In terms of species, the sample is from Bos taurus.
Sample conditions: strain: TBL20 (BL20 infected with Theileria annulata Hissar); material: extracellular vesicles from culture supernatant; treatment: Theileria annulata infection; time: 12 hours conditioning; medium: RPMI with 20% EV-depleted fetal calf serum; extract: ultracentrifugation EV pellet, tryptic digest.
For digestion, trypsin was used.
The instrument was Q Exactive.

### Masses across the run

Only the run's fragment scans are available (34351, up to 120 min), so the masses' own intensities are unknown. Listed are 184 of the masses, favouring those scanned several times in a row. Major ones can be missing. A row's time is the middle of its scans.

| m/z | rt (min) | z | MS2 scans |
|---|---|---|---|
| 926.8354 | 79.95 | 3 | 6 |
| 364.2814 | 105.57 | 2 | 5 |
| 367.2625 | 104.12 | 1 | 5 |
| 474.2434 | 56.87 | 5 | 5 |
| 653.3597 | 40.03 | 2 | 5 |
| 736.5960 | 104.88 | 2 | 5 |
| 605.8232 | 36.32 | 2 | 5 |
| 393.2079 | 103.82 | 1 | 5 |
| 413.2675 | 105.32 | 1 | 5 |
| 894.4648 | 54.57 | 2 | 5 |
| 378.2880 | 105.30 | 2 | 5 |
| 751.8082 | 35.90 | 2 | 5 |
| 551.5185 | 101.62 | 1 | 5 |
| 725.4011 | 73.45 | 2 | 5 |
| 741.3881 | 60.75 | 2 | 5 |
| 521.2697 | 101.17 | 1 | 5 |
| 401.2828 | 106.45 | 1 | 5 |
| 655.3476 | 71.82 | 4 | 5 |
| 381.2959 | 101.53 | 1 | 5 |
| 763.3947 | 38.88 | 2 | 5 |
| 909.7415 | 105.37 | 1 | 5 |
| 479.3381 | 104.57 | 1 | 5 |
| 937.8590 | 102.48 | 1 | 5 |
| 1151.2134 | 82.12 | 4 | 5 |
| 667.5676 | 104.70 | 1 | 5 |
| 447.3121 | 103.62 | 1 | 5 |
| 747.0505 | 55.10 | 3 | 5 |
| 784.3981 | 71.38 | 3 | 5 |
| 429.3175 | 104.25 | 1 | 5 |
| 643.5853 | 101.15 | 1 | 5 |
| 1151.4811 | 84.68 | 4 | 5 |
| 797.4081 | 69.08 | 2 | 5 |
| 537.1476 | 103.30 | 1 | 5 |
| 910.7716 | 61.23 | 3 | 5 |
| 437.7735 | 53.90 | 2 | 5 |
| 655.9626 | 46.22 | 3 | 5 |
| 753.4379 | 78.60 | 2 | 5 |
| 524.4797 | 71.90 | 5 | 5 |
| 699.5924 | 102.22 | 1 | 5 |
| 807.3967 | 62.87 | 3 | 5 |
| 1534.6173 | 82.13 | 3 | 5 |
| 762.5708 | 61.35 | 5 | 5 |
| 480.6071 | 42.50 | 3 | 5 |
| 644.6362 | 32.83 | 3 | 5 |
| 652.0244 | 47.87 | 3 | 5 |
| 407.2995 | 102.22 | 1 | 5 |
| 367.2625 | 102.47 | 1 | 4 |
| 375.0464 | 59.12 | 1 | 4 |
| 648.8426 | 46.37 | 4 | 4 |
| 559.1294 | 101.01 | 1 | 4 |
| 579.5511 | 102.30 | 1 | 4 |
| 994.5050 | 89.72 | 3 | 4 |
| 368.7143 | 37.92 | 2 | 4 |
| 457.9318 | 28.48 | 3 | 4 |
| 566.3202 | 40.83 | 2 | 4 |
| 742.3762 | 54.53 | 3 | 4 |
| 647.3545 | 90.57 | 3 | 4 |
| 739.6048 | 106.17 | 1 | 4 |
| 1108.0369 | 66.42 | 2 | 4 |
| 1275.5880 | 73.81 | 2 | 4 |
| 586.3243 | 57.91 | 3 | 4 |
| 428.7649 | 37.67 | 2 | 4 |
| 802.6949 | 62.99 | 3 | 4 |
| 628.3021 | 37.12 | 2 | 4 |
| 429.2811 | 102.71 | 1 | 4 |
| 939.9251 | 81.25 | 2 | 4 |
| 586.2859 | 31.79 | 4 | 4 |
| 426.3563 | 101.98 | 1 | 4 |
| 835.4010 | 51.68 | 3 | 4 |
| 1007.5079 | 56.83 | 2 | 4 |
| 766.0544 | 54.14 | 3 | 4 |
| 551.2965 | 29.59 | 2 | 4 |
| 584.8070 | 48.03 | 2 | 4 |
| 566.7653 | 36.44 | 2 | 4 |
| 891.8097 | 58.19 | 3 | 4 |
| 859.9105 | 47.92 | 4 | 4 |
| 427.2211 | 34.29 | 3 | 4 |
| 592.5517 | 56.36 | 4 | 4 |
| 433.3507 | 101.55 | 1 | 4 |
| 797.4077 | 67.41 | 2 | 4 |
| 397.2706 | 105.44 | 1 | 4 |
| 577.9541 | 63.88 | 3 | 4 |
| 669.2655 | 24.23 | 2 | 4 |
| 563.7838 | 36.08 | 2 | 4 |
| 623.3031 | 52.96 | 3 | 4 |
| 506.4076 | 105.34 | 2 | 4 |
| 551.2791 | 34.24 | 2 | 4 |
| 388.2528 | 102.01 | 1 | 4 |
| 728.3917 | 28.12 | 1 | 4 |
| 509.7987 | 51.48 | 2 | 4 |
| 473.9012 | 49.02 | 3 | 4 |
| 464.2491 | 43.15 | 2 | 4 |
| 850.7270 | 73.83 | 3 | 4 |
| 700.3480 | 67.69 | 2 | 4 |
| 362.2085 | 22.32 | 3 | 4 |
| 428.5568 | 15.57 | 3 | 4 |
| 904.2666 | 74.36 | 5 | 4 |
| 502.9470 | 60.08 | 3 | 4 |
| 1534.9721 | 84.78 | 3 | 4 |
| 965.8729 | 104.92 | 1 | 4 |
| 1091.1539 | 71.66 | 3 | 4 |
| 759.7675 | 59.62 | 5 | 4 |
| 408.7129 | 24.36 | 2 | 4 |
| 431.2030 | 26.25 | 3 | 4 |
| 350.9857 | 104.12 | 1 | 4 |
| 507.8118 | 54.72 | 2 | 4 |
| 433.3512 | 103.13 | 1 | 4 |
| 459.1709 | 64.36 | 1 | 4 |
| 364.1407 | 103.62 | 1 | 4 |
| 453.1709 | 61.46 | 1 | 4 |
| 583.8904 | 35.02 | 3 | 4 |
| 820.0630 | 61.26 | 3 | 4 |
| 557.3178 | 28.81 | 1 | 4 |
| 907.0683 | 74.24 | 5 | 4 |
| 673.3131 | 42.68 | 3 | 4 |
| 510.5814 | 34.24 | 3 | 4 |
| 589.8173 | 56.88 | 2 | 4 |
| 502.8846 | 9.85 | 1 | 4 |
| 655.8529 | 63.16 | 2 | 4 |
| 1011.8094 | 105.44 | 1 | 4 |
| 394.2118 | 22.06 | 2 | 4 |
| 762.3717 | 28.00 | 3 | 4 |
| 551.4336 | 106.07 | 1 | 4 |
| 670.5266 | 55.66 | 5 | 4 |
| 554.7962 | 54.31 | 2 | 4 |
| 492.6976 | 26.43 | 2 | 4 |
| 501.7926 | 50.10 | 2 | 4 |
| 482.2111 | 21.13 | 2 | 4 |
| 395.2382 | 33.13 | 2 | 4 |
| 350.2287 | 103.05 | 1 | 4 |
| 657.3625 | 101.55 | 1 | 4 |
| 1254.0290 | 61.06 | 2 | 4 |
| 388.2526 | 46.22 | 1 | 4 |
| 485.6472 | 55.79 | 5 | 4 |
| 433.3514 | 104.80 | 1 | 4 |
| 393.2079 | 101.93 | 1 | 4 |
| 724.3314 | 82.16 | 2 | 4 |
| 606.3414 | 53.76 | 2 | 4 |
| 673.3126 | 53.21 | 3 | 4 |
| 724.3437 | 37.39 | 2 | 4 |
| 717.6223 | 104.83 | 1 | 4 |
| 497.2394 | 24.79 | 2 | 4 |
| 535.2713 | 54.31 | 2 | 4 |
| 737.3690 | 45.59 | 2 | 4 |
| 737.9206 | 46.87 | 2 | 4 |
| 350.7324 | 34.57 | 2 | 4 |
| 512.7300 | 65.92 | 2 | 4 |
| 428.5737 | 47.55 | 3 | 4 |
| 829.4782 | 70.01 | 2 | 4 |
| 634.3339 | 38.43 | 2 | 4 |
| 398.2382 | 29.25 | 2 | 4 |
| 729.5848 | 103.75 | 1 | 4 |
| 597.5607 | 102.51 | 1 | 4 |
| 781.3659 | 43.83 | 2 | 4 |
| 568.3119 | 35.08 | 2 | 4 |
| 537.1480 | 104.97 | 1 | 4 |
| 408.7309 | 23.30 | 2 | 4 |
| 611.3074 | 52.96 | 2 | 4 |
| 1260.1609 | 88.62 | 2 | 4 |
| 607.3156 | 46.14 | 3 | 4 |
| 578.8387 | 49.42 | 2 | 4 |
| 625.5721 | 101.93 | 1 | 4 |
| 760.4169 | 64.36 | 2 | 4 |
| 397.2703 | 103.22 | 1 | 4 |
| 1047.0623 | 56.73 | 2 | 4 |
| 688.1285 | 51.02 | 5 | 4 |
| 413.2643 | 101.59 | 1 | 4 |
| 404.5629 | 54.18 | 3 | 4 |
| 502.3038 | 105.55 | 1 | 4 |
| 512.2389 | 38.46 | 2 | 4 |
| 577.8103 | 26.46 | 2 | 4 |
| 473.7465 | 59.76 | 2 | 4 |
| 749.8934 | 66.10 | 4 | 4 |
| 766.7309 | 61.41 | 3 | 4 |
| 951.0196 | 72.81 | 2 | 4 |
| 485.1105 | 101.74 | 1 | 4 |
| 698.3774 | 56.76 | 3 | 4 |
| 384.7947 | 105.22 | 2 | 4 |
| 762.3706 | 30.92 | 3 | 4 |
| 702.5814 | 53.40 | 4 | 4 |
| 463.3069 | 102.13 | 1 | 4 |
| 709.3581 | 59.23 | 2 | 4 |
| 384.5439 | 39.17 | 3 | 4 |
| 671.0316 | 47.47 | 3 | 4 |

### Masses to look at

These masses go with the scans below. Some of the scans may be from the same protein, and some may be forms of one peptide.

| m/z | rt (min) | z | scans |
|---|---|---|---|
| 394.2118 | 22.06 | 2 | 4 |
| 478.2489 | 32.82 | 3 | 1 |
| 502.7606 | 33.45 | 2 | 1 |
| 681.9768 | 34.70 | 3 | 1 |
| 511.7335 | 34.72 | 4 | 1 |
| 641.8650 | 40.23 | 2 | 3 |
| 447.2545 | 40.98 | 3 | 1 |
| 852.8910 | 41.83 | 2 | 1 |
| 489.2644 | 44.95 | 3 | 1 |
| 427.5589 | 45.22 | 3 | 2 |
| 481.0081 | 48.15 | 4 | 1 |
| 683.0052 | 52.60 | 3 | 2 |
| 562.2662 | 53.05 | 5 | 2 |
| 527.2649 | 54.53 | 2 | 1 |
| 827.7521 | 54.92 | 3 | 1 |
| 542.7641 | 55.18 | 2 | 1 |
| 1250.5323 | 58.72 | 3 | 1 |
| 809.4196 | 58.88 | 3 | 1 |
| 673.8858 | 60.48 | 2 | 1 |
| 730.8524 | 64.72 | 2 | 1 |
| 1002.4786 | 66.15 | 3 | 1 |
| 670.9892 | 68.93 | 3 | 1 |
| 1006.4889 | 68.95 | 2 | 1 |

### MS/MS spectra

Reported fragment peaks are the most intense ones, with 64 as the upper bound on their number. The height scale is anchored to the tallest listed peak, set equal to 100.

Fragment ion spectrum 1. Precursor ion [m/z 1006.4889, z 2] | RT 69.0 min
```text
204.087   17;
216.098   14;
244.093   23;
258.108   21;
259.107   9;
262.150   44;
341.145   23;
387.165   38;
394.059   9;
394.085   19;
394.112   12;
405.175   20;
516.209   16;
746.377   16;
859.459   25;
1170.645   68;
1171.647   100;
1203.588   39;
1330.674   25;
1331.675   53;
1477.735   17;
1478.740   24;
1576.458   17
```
Fragment assignments:
* 262.150 = y2
* 746.377 = y6
* 859.459 = y7
* 1170.645 = y10
* 1330.674 = y11
* 1477.735 = y12
* 405.175 = b3
* 259.107 = b2-H2O
* 387.165 = b3-H2O
* 516.209 = b4-H2O
* 258.108 = internal-QE
* 1171.647 = y10 isotope
* 1331.675 = y11 isotope
* 1478.740 = y12 isotope
Sequence: EFQEFC[+57.0215]PTILQQLDSR picked at isotope +1
Estimated probability: 90%

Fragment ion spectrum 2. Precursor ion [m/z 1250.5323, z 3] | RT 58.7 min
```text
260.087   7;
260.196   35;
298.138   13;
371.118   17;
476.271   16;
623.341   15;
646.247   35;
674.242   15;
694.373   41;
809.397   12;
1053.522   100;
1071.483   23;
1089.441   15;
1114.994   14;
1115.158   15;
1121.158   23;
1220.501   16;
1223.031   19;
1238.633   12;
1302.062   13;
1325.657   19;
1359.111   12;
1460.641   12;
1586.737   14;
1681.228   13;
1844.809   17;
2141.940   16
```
Fragment assignments:
* 260.196 = y2
* 476.271 = y4
* 623.341 = y5
* 694.373 = y6
* 809.397 = y7
* 1053.522 = y9
* 1238.633 = y11
* 1325.657 = y12
* 1586.737 = y14
* 1844.809 = y16
* 2141.940 = y19
* 1071.483 = y19(2+)
* 1114.994 = y20(2+)
* 1223.031 = y22(2+)
* 1302.062 = y24(2+)
* 1681.228 = y32(2+)
* 260.087 = b3
* 674.242 = b7
* 371.118 = b4-H2O
* 646.247 = a7
* 298.138 = internal-PAE
Sequence: GDSEPGMGTSDLGTSESPAEEETC[+57.0215]SGKPFDAFTDLK
Estimated probability: 90%

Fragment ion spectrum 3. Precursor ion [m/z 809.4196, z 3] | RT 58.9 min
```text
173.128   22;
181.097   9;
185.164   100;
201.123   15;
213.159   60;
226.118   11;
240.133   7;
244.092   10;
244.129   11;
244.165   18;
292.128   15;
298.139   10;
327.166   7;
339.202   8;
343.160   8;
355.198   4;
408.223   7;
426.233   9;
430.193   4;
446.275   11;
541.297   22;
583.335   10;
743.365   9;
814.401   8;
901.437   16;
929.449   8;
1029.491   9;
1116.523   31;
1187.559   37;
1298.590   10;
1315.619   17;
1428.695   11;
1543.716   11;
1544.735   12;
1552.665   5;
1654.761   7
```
Fragment assignments:
* 446.275 = y3
* 583.335 = y4
* 743.365 = y5
* 814.401 = y6
* 901.437 = y7
* 1029.491 = y8
* 1116.523 = y9
* 1187.559 = y10
* 1315.619 = y11
* 1428.695 = y12
* 1543.716 = y13
* 929.449 = y16(2+)
* 213.159 = b2
* 1298.590 = y11-NH3
* 1654.761 = y14-NH3
* 185.164 = a2
* 173.128 = internal-SL-CO
* 201.123 = internal-SL
* 226.118 = internal-VGS-H2O
* 244.092 = internal-QD
* 244.129 = internal-VGS
* 343.160 = internal-VQD
* 430.193 = internal-SVQD
Sequence: VIVGSLSVQDLQASQSAC[+57.0215]HWLK
Estimated probability: 99%

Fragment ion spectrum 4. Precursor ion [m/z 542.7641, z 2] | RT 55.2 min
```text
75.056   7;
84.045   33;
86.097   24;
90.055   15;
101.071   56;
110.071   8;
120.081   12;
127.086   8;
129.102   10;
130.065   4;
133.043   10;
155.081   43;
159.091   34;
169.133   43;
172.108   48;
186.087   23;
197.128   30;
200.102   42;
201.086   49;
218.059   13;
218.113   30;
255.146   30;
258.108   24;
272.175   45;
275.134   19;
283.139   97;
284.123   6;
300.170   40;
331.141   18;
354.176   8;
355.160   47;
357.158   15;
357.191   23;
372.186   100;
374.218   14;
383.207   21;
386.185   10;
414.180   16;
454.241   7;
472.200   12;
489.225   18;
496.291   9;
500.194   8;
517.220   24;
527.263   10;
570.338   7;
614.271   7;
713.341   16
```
Fragment assignments:
* 90.055 = y1
* 218.113 = y2
* 275.134 = y3
* 372.186 = y4
* 300.170 = b2
* 357.191 = b3
* 517.220 = b4
* 614.271 = b5
* 713.341 = b6
* 200.102 = y2-H2O
* 201.086 = y2-NH3
* 258.108 = y3-NH3
* 354.176 = y4-H2O
* 355.160 = y4-NH3
* 272.175 = a2
* 489.225 = a4
* 127.086 = internal-PG-CO
* 155.081 = internal-PG
* 169.133 = internal-PV-CO
* 186.087 = internal-GQ
* 197.128 = internal-PV
* 218.059 = internal-GC[+57.0215]
* 283.139 = internal-PGQ
* 331.141 = internal-LGC[+57.0215]
* 357.158 = internal-C[+57.0215]PV
* 414.180 = internal-GC[+57.0215]PV
* 84.045 = imm(Q-NH3)
* 86.097 = imm(L/I)
* 101.071 = imm(Q)
* 133.043 = imm(C(cam))
* 159.091 = imm(W)
Sequence: WLGC[+57.0215]PVPGQA
Estimated probability: 99%

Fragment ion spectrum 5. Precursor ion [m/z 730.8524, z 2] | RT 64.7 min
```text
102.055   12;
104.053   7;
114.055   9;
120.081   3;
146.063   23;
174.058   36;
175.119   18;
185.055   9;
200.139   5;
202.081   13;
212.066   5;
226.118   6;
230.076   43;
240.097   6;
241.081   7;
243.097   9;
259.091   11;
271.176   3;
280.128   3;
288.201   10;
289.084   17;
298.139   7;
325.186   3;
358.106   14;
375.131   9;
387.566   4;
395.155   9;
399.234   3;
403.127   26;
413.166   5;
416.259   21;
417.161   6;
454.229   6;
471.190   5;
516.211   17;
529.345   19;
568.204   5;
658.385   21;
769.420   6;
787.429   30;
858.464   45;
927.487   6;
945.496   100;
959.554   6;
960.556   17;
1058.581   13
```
Fragment assignments:
* 175.119 = y1
* 288.201 = y2
* 416.259 = y3
* 529.345 = y4
* 658.385 = y5
* 787.429 = y6
* 858.464 = y7
* 945.496 = y8
* 1058.581 = y9
* 174.058 = b1
* 289.084 = b2
* 403.127 = b3
* 516.211 = b4
* 271.176 = y2-NH3
* 399.234 = y3-NH3
* 769.420 = y6-H2O
* 927.487 = y8-H2O
* 146.063 = a1
* 375.131 = a3
* 202.081 = internal-DN-CO
* 230.076 = internal-DN
* 241.081 = internal-EE-H2O
* 259.091 = internal-EE
* 417.161 = internal-SAEE
* 102.055 = imm(E)
* 104.053 = imm(M)
Sequence: [+42.0106]-MDNLSAEEIQIR
Estimated probability: 99%

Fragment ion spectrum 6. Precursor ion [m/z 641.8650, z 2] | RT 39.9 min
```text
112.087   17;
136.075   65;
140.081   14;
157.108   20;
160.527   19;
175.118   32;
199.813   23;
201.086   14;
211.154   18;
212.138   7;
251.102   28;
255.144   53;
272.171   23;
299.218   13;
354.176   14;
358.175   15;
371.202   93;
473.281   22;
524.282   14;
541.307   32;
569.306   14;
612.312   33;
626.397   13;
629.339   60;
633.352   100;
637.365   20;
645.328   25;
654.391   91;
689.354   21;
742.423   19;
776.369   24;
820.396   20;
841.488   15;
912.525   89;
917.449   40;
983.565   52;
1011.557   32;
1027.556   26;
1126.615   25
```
Fragment assignments:
* 175.118 = y1
* 272.171 = y2
* 629.339 = y5
* 742.423 = y6
* 841.488 = y7
* 912.525 = y8
* 1027.556 = y9
* 1126.615 = y10
* 371.202 = b3
* 541.307 = b5
* 654.391 = b6
* 1011.557 = b9
* 157.108 = y1-H2O
* 255.144 = y2-NH3
* 612.312 = y5-NH3
* 354.176 = b3-NH3
* 524.282 = b5-NH3
* 637.365 = b6-NH3
* 626.397 = a6
* 983.565 = a9
* 633.352 = precursor-NH3(2+)
* 358.175 = internal-PPY
* 112.087 = imm(R-NH3)
* 136.075 = imm(Y)
Sequence: RVDAVIPPYPR
Estimated probability: 99%

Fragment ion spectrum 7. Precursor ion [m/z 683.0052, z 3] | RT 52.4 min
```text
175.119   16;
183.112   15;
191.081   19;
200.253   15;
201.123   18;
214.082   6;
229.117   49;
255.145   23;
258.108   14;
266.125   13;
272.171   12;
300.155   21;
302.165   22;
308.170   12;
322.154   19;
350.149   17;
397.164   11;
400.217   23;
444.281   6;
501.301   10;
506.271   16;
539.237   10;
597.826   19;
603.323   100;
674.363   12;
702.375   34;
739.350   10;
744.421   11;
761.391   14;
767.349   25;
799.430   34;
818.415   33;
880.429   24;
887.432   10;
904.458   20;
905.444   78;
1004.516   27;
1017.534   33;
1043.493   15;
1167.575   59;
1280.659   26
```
Fragment assignments:
* 175.119 = y1
* 272.171 = y2
* 506.271 = y4
* 603.323 = y5
* 302.165 = y5(2+)
* 674.363 = y6
* 761.391 = y7
* 818.415 = y8
* 905.444 = y9
* 1004.516 = y10
* 1167.575 = y11
* 1280.659 = y12
* 229.117 = b2
* 300.155 = b3
* 767.349 = b8
* 880.429 = b9
* 1043.493 = b10
* 255.145 = y2-NH3
* 887.432 = y9-H2O
* 201.123 = a2
* 739.350 = a8
* 258.108 = internal-DAA
* 266.125 = internal-AGH
* 308.170 = internal-GHI
* 397.164 = internal-MAGH
Sequence: LDAAMAGHIYVSGSAPSFPR
Estimated probability: 99%

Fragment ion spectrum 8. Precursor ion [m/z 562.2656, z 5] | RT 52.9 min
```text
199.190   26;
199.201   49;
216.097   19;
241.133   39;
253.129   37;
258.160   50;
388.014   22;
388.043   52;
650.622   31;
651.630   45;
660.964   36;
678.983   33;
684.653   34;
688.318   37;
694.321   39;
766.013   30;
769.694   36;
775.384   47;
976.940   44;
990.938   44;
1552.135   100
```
Fragment assignments: none
Sequence: unidentified

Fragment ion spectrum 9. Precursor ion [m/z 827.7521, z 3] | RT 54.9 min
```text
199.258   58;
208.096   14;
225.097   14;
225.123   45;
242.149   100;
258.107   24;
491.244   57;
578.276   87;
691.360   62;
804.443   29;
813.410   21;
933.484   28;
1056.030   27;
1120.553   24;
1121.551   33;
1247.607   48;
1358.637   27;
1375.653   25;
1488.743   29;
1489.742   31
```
Fragment assignments:
* 491.244 = y4
* 578.276 = y5
* 691.360 = y6
* 804.443 = y7
* 933.484 = y8
* 1247.607 = y11
* 1375.653 = y12
* 1488.743 = y13
* 813.410 = y14(2+)
* 1056.030 = y19(2+)
* 1120.553 = y20(2+)
* 242.149 = b2
* 1358.637 = y12-NH3
* 225.123 = b2-NH3
* 225.097 = internal-SH
* 258.107 = internal-QE
* 1489.742 = y13 isotope
Sequence: LQEGLDISHLQGQEELLSSQEK
Estimated probability: 99%

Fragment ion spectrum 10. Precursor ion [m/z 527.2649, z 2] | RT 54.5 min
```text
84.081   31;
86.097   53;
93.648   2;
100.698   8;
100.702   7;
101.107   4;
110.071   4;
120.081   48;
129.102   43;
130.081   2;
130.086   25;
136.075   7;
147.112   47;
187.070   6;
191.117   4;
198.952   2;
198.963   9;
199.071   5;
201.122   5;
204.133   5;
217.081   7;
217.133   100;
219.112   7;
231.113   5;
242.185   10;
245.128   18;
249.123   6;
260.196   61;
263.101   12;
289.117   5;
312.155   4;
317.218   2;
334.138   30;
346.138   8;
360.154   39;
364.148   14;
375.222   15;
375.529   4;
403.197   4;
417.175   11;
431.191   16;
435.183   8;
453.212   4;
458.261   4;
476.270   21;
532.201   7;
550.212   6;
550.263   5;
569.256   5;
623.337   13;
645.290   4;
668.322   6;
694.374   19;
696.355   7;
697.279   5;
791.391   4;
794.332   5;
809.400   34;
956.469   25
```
Relative to scan 2, the neutral mass is about 2696.06 Da lighter. The peaks in common include scan 2's y2, y4, y5, y6 and y7.
Fragment assignments:
* 147.112 = y1
* 260.196 = y2
* 375.222 = y3
* 476.270 = y4
* 623.337 = y5
* 694.374 = y6
* 809.400 = y7
* 956.469 = y8
* 245.128 = b2
* 360.154 = b3
* 431.191 = b4
* 794.332 = b7
* 129.102 = y1-H2O
* 130.086 = y1-NH3
* 242.185 = y2-H2O
* 458.261 = y4-H2O
* 791.391 = y7-H2O
* 217.133 = a2
* 403.197 = a4
* 187.070 = internal-DA
* 191.117 = internal-AF-CO
* 199.071 = internal-TD-H2O
* 217.081 = internal-TD
* 219.112 = internal-AF
* 231.113 = internal-FT-H2O
* 249.123 = internal-FT
* 263.101 = internal-FD
* 334.138 = internal-FDA
* 346.138 = internal-FTD-H2O
* 364.148 = internal-FTD
* 435.183 = internal-DAFT
* 84.081 = imm(K-NH3)
* 86.097 = imm(L/I)
* 101.107 = imm(K)
* 120.081 = imm(F)
Sequence: PFDAFTDLK
Estimated probability: 99%

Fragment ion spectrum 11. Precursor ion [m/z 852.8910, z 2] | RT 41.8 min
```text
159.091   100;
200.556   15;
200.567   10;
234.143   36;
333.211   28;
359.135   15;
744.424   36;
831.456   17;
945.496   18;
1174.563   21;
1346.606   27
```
Fragment assignments:
* 234.143 = y2
* 333.211 = y3
* 744.424 = y7
* 831.456 = y8
* 945.496 = y9
* 1174.563 = y12
* 1346.606 = y14
* 359.135 = internal-WGD
* 159.091 = imm(W)
Sequence: ATWGDGGDNSPSNIVSK
Estimated probability: 90%

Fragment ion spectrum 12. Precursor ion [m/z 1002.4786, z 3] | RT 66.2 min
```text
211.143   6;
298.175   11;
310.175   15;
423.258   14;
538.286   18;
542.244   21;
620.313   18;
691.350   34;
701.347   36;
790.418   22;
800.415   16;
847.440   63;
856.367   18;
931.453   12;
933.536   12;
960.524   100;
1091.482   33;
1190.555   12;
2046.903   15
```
Fragment assignments:
* 310.175 = y2
* 423.258 = y3
* 538.286 = y4
* 701.347 = y5
* 800.415 = y6
* 931.453 = y7
* 1091.482 = y8
* 1190.555 = y9
* 620.313 = b7
* 691.350 = b8
* 790.418 = b9
* 847.440 = b10
* 960.524 = b11
* 211.143 = internal-IP
* 298.175 = internal-PLS
* 542.244 = internal-PLSED
Sequence: HVSPAGAAVGIPLSEDEANVC[+57.0215]MVYDLYK
Estimated probability: 90%

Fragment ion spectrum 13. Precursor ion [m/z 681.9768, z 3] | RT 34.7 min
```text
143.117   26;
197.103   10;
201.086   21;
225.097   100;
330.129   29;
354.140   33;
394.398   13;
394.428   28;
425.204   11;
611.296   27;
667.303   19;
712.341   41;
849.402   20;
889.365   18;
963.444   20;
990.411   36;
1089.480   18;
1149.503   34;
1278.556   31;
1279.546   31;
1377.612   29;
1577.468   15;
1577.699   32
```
Fragment assignments:
* 611.296 = y4
* 712.341 = y5
* 849.402 = y6
* 425.204 = y6(2+)
* 963.444 = y7
* 1149.503 = y9
* 1278.556 = y10
* 1377.612 = y11
* 225.097 = b2
* 354.140 = b3
* 667.303 = b6
* 197.103 = a2
* 201.086 = internal-EA
* 330.129 = internal-EAE
Sequence: SHEAEIVEGENHTYC[+57.0215]IR
Estimated probability: 99%

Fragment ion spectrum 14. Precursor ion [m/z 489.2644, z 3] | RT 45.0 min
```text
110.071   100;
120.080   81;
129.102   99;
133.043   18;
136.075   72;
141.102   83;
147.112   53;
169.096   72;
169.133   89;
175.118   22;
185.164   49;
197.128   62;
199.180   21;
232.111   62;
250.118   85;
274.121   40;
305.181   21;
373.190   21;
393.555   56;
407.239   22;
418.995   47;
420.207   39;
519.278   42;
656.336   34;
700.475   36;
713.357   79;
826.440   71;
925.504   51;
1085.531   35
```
Fragment assignments:
* 147.112 = y1
* 305.181 = y3
* 420.207 = y4
* 519.278 = y5
* 656.336 = y6
* 713.357 = y7
* 826.440 = y8
* 925.504 = y9
* 1085.531 = y10
* 169.096 = b2
* 129.102 = y1-H2O
* 141.102 = a2
* 169.133 = internal-PV-CO
* 197.128 = internal-PV
* 274.121 = internal-IC[+57.0215]
* 373.190 = internal-VIC[+57.0215]
* 407.239 = internal-VLGH
* 110.071 = imm(H)
* 133.043 = imm(C(cam))
Sequence: APVIC[+57.0215]VLGHVDTGK
Estimated probability: 99%

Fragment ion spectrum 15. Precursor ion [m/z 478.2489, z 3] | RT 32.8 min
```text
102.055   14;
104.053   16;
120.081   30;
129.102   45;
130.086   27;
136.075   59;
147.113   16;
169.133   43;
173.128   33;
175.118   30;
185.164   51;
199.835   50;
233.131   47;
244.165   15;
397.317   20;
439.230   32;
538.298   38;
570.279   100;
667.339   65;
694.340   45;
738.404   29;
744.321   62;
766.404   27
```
Fragment assignments:
* 175.118 = y1
* 439.230 = y3
* 538.298 = y4
* 570.279 = b5
* 667.339 = b6
* 766.404 = b7
* 738.404 = a7
* 102.055 = imm(E)
* 104.053 = imm(M)
* 136.075 = imm(Y)
Sequence: MNRPAPVEVTYR
Estimated probability: 99%

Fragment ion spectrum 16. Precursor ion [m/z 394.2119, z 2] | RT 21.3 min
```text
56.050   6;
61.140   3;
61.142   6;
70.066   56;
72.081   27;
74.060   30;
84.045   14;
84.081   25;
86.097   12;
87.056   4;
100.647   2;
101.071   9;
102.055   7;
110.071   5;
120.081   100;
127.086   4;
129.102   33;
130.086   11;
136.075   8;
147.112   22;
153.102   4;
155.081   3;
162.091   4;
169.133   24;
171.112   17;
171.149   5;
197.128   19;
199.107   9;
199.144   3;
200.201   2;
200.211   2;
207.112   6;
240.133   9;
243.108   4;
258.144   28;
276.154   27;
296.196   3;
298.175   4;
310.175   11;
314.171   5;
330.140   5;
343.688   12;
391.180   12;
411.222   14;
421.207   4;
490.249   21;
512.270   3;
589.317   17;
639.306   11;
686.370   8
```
Fragment assignments:
* 147.112 = y1
* 276.154 = y2
* 391.180 = y3
* 490.249 = y4
* 589.317 = y5
* 686.370 = y6
* 343.688 = y6(2+)
* 199.107 = b2
* 298.175 = b3
* 512.270 = b5
* 129.102 = y1-H2O
* 130.086 = y1-NH3
* 258.144 = y2-H2O
* 74.060 = a1
* 171.112 = a2
* 169.133 = internal-PV-CO
* 171.149 = internal-VV-CO
* 197.128 = internal-PV
* 199.144 = internal-VV
* 296.196 = internal-PVV
* 314.171 = internal-VVD
* 411.222 = internal-PVVD
* 70.066 = imm(P)
* 72.081 = imm(V)
* 84.045 = imm(E-H2O)
* 84.081 = imm(K-NH3)
* 102.055 = imm(E)
Sequence: TPVVDEK
Estimated probability: 99%

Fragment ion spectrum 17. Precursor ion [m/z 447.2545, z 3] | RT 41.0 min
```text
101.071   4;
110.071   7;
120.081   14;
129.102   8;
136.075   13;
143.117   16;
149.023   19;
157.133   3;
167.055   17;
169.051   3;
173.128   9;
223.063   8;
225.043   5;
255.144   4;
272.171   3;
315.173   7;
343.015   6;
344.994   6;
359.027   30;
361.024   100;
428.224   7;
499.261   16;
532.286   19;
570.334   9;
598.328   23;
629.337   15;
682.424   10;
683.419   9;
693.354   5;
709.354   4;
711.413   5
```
Against scan 6, the neutral mass is about 57.03 Da heavier. Shared peaks include scan 6's y2 and y5. Moved by the same mass: scan 6's b3 to 428.224, b5 to 598.328, b6 to 711.413.
Fragment assignments:
* 272.171 = y2
* 532.286 = y4
* 629.337 = y5
* 315.173 = y5(2+)
* 428.224 = b3
* 499.261 = b4
* 598.328 = b5
* 711.413 = b6
* 255.144 = y2-NH3
* 570.334 = a5
* 683.419 = a6
* 136.075 = imm(Y)
Sequence: [+57.0215]-RVDAVIPPYPR
Estimated probability: 60%
Not ruled out: something unlisted (prob. 40%)

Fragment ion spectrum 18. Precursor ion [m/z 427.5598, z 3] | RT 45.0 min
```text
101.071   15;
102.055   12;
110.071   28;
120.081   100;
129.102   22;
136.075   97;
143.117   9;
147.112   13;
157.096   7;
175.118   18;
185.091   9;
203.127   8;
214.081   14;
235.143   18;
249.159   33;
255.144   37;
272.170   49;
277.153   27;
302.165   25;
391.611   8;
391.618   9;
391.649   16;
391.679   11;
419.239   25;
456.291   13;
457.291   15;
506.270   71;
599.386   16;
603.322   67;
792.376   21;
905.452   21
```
Relative to scan 7, the neutral mass is about 766.34 Da lighter. The peaks in common include scan 7's y1, y2, y4, y5, y5(2+) and y9. Shifted by that mass: scan 7's b10 to 277.153 (b2 here).
Fragment assignments:
* 175.118 = y1
* 272.170 = y2
* 419.239 = y3
* 506.270 = y4
* 603.322 = y5
* 302.165 = y5(2+)
* 905.452 = y9
* 277.153 = b2
* 255.144 = y2-NH3
* 249.159 = a2
* 157.096 = internal-PS-CO
* 185.091 = internal-PS
* 120.081 = imm(F)
* 136.075 = imm(Y)
Sequence: IYVSGSAPSFPR
Estimated probability: 99%

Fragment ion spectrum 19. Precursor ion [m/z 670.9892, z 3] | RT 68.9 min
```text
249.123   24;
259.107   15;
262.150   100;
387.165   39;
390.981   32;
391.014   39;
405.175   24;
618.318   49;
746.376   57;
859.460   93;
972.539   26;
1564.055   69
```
Fragment assignments:
* 262.150 = y2
* 618.318 = y5
* 746.376 = y6
* 859.460 = y7
* 972.539 = y8
* 405.175 = b3
* 259.107 = b2-H2O
* 387.165 = b3-H2O
* 249.123 = a2
Sequence: EFQEFC[+57.0215]PTILQQLDSR
Estimated probability: 90%

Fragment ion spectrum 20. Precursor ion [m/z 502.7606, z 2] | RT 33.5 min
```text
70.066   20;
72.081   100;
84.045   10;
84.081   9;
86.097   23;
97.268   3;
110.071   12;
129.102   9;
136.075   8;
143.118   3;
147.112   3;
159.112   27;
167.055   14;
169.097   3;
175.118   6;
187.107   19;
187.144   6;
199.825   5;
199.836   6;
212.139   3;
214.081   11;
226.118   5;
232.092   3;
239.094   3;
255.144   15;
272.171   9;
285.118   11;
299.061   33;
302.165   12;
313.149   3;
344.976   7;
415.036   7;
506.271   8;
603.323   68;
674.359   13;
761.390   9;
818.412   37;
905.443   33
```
Relative to scan 18, the neutral mass is about 276.15 Da lighter. Shared peaks include scan 18's y1, y2, y4, y5, y5(2+) and y9.
Fragment assignments:
* 175.118 = y1
* 272.171 = y2
* 506.271 = y4
* 603.323 = y5
* 302.165 = y5(2+)
* 674.359 = y6
* 761.390 = y7
* 818.412 = y8
* 905.443 = y9
* 187.107 = b2
* 255.144 = y2-NH3
* 169.097 = b2-H2O
* 226.118 = b3-H2O
* 313.149 = b4-H2O
* 159.112 = a2
* 214.081 = internal-SGS-H2O
* 232.092 = internal-SGS
* 70.066 = imm(P)
* 72.081 = imm(V)
Sequence: VSGSAPSFPR
Estimated probability: 99%

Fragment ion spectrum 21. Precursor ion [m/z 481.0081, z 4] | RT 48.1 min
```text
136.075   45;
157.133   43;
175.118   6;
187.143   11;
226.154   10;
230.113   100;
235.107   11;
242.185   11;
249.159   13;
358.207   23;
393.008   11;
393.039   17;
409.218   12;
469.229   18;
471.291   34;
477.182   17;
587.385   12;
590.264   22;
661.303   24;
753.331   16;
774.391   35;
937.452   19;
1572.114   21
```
Fragment assignments: none
Sequence: no confident match

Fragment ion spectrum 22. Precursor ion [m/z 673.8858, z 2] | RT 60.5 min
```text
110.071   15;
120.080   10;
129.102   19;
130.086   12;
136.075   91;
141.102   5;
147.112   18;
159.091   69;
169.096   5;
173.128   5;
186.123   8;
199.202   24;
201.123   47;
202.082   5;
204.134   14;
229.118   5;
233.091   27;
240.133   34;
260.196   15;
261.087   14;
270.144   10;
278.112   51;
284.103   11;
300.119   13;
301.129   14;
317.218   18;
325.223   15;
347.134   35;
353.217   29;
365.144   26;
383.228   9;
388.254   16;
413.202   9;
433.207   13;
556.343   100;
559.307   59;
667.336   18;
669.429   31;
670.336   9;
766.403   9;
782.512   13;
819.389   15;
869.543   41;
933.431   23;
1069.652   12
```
Fragment assignments:
* 147.112 = y1
* 204.134 = y2
* 317.218 = y3
* 388.254 = y4
* 556.343 = y6
* 669.429 = y7
* 782.512 = y8
* 869.543 = y9
* 1069.652 = y11
* 278.112 = b2
* 365.144 = b3
* 129.102 = y1-H2O
* 130.086 = y1-NH3
* 186.123 = y2-H2O
* 261.087 = b2-NH3
* 347.134 = b3-H2O
* 141.102 = internal-PA-CO
* 169.096 = internal-PA
* 173.128 = internal-SL-CO
* 201.123 = internal-SL
* 202.082 = internal-NS
* 240.133 = internal-PAA
* 353.217 = internal-LPAA
* 136.075 = imm(Y)
Sequence: YNSLSILPAALGK
Estimated probability: 99%

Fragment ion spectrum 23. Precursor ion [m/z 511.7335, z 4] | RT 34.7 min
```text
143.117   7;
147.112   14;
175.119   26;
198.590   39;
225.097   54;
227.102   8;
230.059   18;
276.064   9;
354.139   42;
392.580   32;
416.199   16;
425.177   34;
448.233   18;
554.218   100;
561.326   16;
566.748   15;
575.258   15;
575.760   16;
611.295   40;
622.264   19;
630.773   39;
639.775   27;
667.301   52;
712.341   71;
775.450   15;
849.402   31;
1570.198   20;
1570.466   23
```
Same neutral mass as scan 13, at another charge and at about the same time. Recurring here: scan 13's b2, b3, b6, y4, y5 and y6.
Fragment assignments:
* 175.119 = y1
* 448.233 = y3
* 611.295 = y4
* 712.341 = y5
* 849.402 = y6
* 575.258 = y9(2+)
* 639.775 = y10(2+)
* 225.097 = b2
* 354.139 = b3
* 425.177 = b4
* 554.218 = b5
* 667.301 = b6
* 416.199 = y6-H2O(2+)
* 566.748 = y9-NH3(2+)
* 630.773 = y10-H2O(2+)
* 575.760 = y9(2+) isotope
Sequence: SHEAEIVEGENHTYC[+57.0215]IR
Estimated probability: 99%

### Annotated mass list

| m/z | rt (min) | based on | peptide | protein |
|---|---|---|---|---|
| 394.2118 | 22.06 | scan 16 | TPVVDEK | SLC39A14 |
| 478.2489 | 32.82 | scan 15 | MNRPAPVEVTYR | PTP4A1 |
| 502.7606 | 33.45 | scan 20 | VSGSAPSFPR | VTN |
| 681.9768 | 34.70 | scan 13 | SHEAEIVEGENHTYC[+57.0215]IR | FLNA |
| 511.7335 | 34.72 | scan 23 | SHEAEIVEGENHTYC[+57.0215]IR | FLNA |
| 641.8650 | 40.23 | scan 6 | RVDAVIPPYPR | VTN |
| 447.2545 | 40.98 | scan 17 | [+57.0215]-RVDAVIPPYPR (uncertain) | VTN, if the peptide is right |
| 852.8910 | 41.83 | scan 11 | ATWGDGGDNSPSNIVSK | SNAP23 |
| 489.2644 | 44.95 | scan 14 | APVIC[+57.0215]VLGHVDTGK | EIF5B |
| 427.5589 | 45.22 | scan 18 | IYVSGSAPSFPR | VTN |
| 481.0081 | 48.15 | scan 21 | unknown | - |
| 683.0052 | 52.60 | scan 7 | LDAAMAGHIYVSGSAPSFPR | VTN |
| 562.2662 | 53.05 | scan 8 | unknown | - |
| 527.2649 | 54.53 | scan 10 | PFDAFTDLK | VTN |
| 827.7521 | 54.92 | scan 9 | LQEGLDISHLQGQEELLSSQEK | SLC12A2 |
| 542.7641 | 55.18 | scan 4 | WLGC[+57.0215]PVPGQA | VTN |
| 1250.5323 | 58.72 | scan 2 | GDSEPGMGTSDLGTSESPAEEETC[+57.0215]SGKPFDAFTDLK | VTN |
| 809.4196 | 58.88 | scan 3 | VIVGSLSVQDLQASQSAC[+57.0215]HWLK | SLC39A14 |
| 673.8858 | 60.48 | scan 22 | YNSLSILPAALGK | PRXL2B |
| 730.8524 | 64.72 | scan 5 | [+42.0106]-MDNLSAEEIQIR | SNAP23 |
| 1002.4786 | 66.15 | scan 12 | HVSPAGAAVGIPLSEDEANVC[+57.0215]MVYDLYK | ATIC |
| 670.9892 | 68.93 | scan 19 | EFQEFC[+57.0215]PTILQQLDSR | SLC39A14 |
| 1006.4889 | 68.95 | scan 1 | EFQEFC[+57.0215]PTILQQLDSR picked at isotope +1 | SLC39A14 |

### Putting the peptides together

- Scans 1, 3, 16 and 19: 3 peptides of Metal cation symporter ZIP14 (SLC39A14, A5D7L5). These scans cover residues 111-126 and 296-324 of its 490 residues.
- Scans 2, 4, 6, 7, 10, 18 and 20: 7 peptides of Vitronectin (VTN, Q3ZBS7). These scans cover residues 129-164, 342-361, 451-461 and 467-476 of its 476 residues. Scan 17 may belong here too.
- Scans 5 and 11: 2 peptides of Synaptosomal-associated protein (SNAP23, A0ABZ3NNG4). These scans cover residues 1-12 and 112-128 of its 222 residues.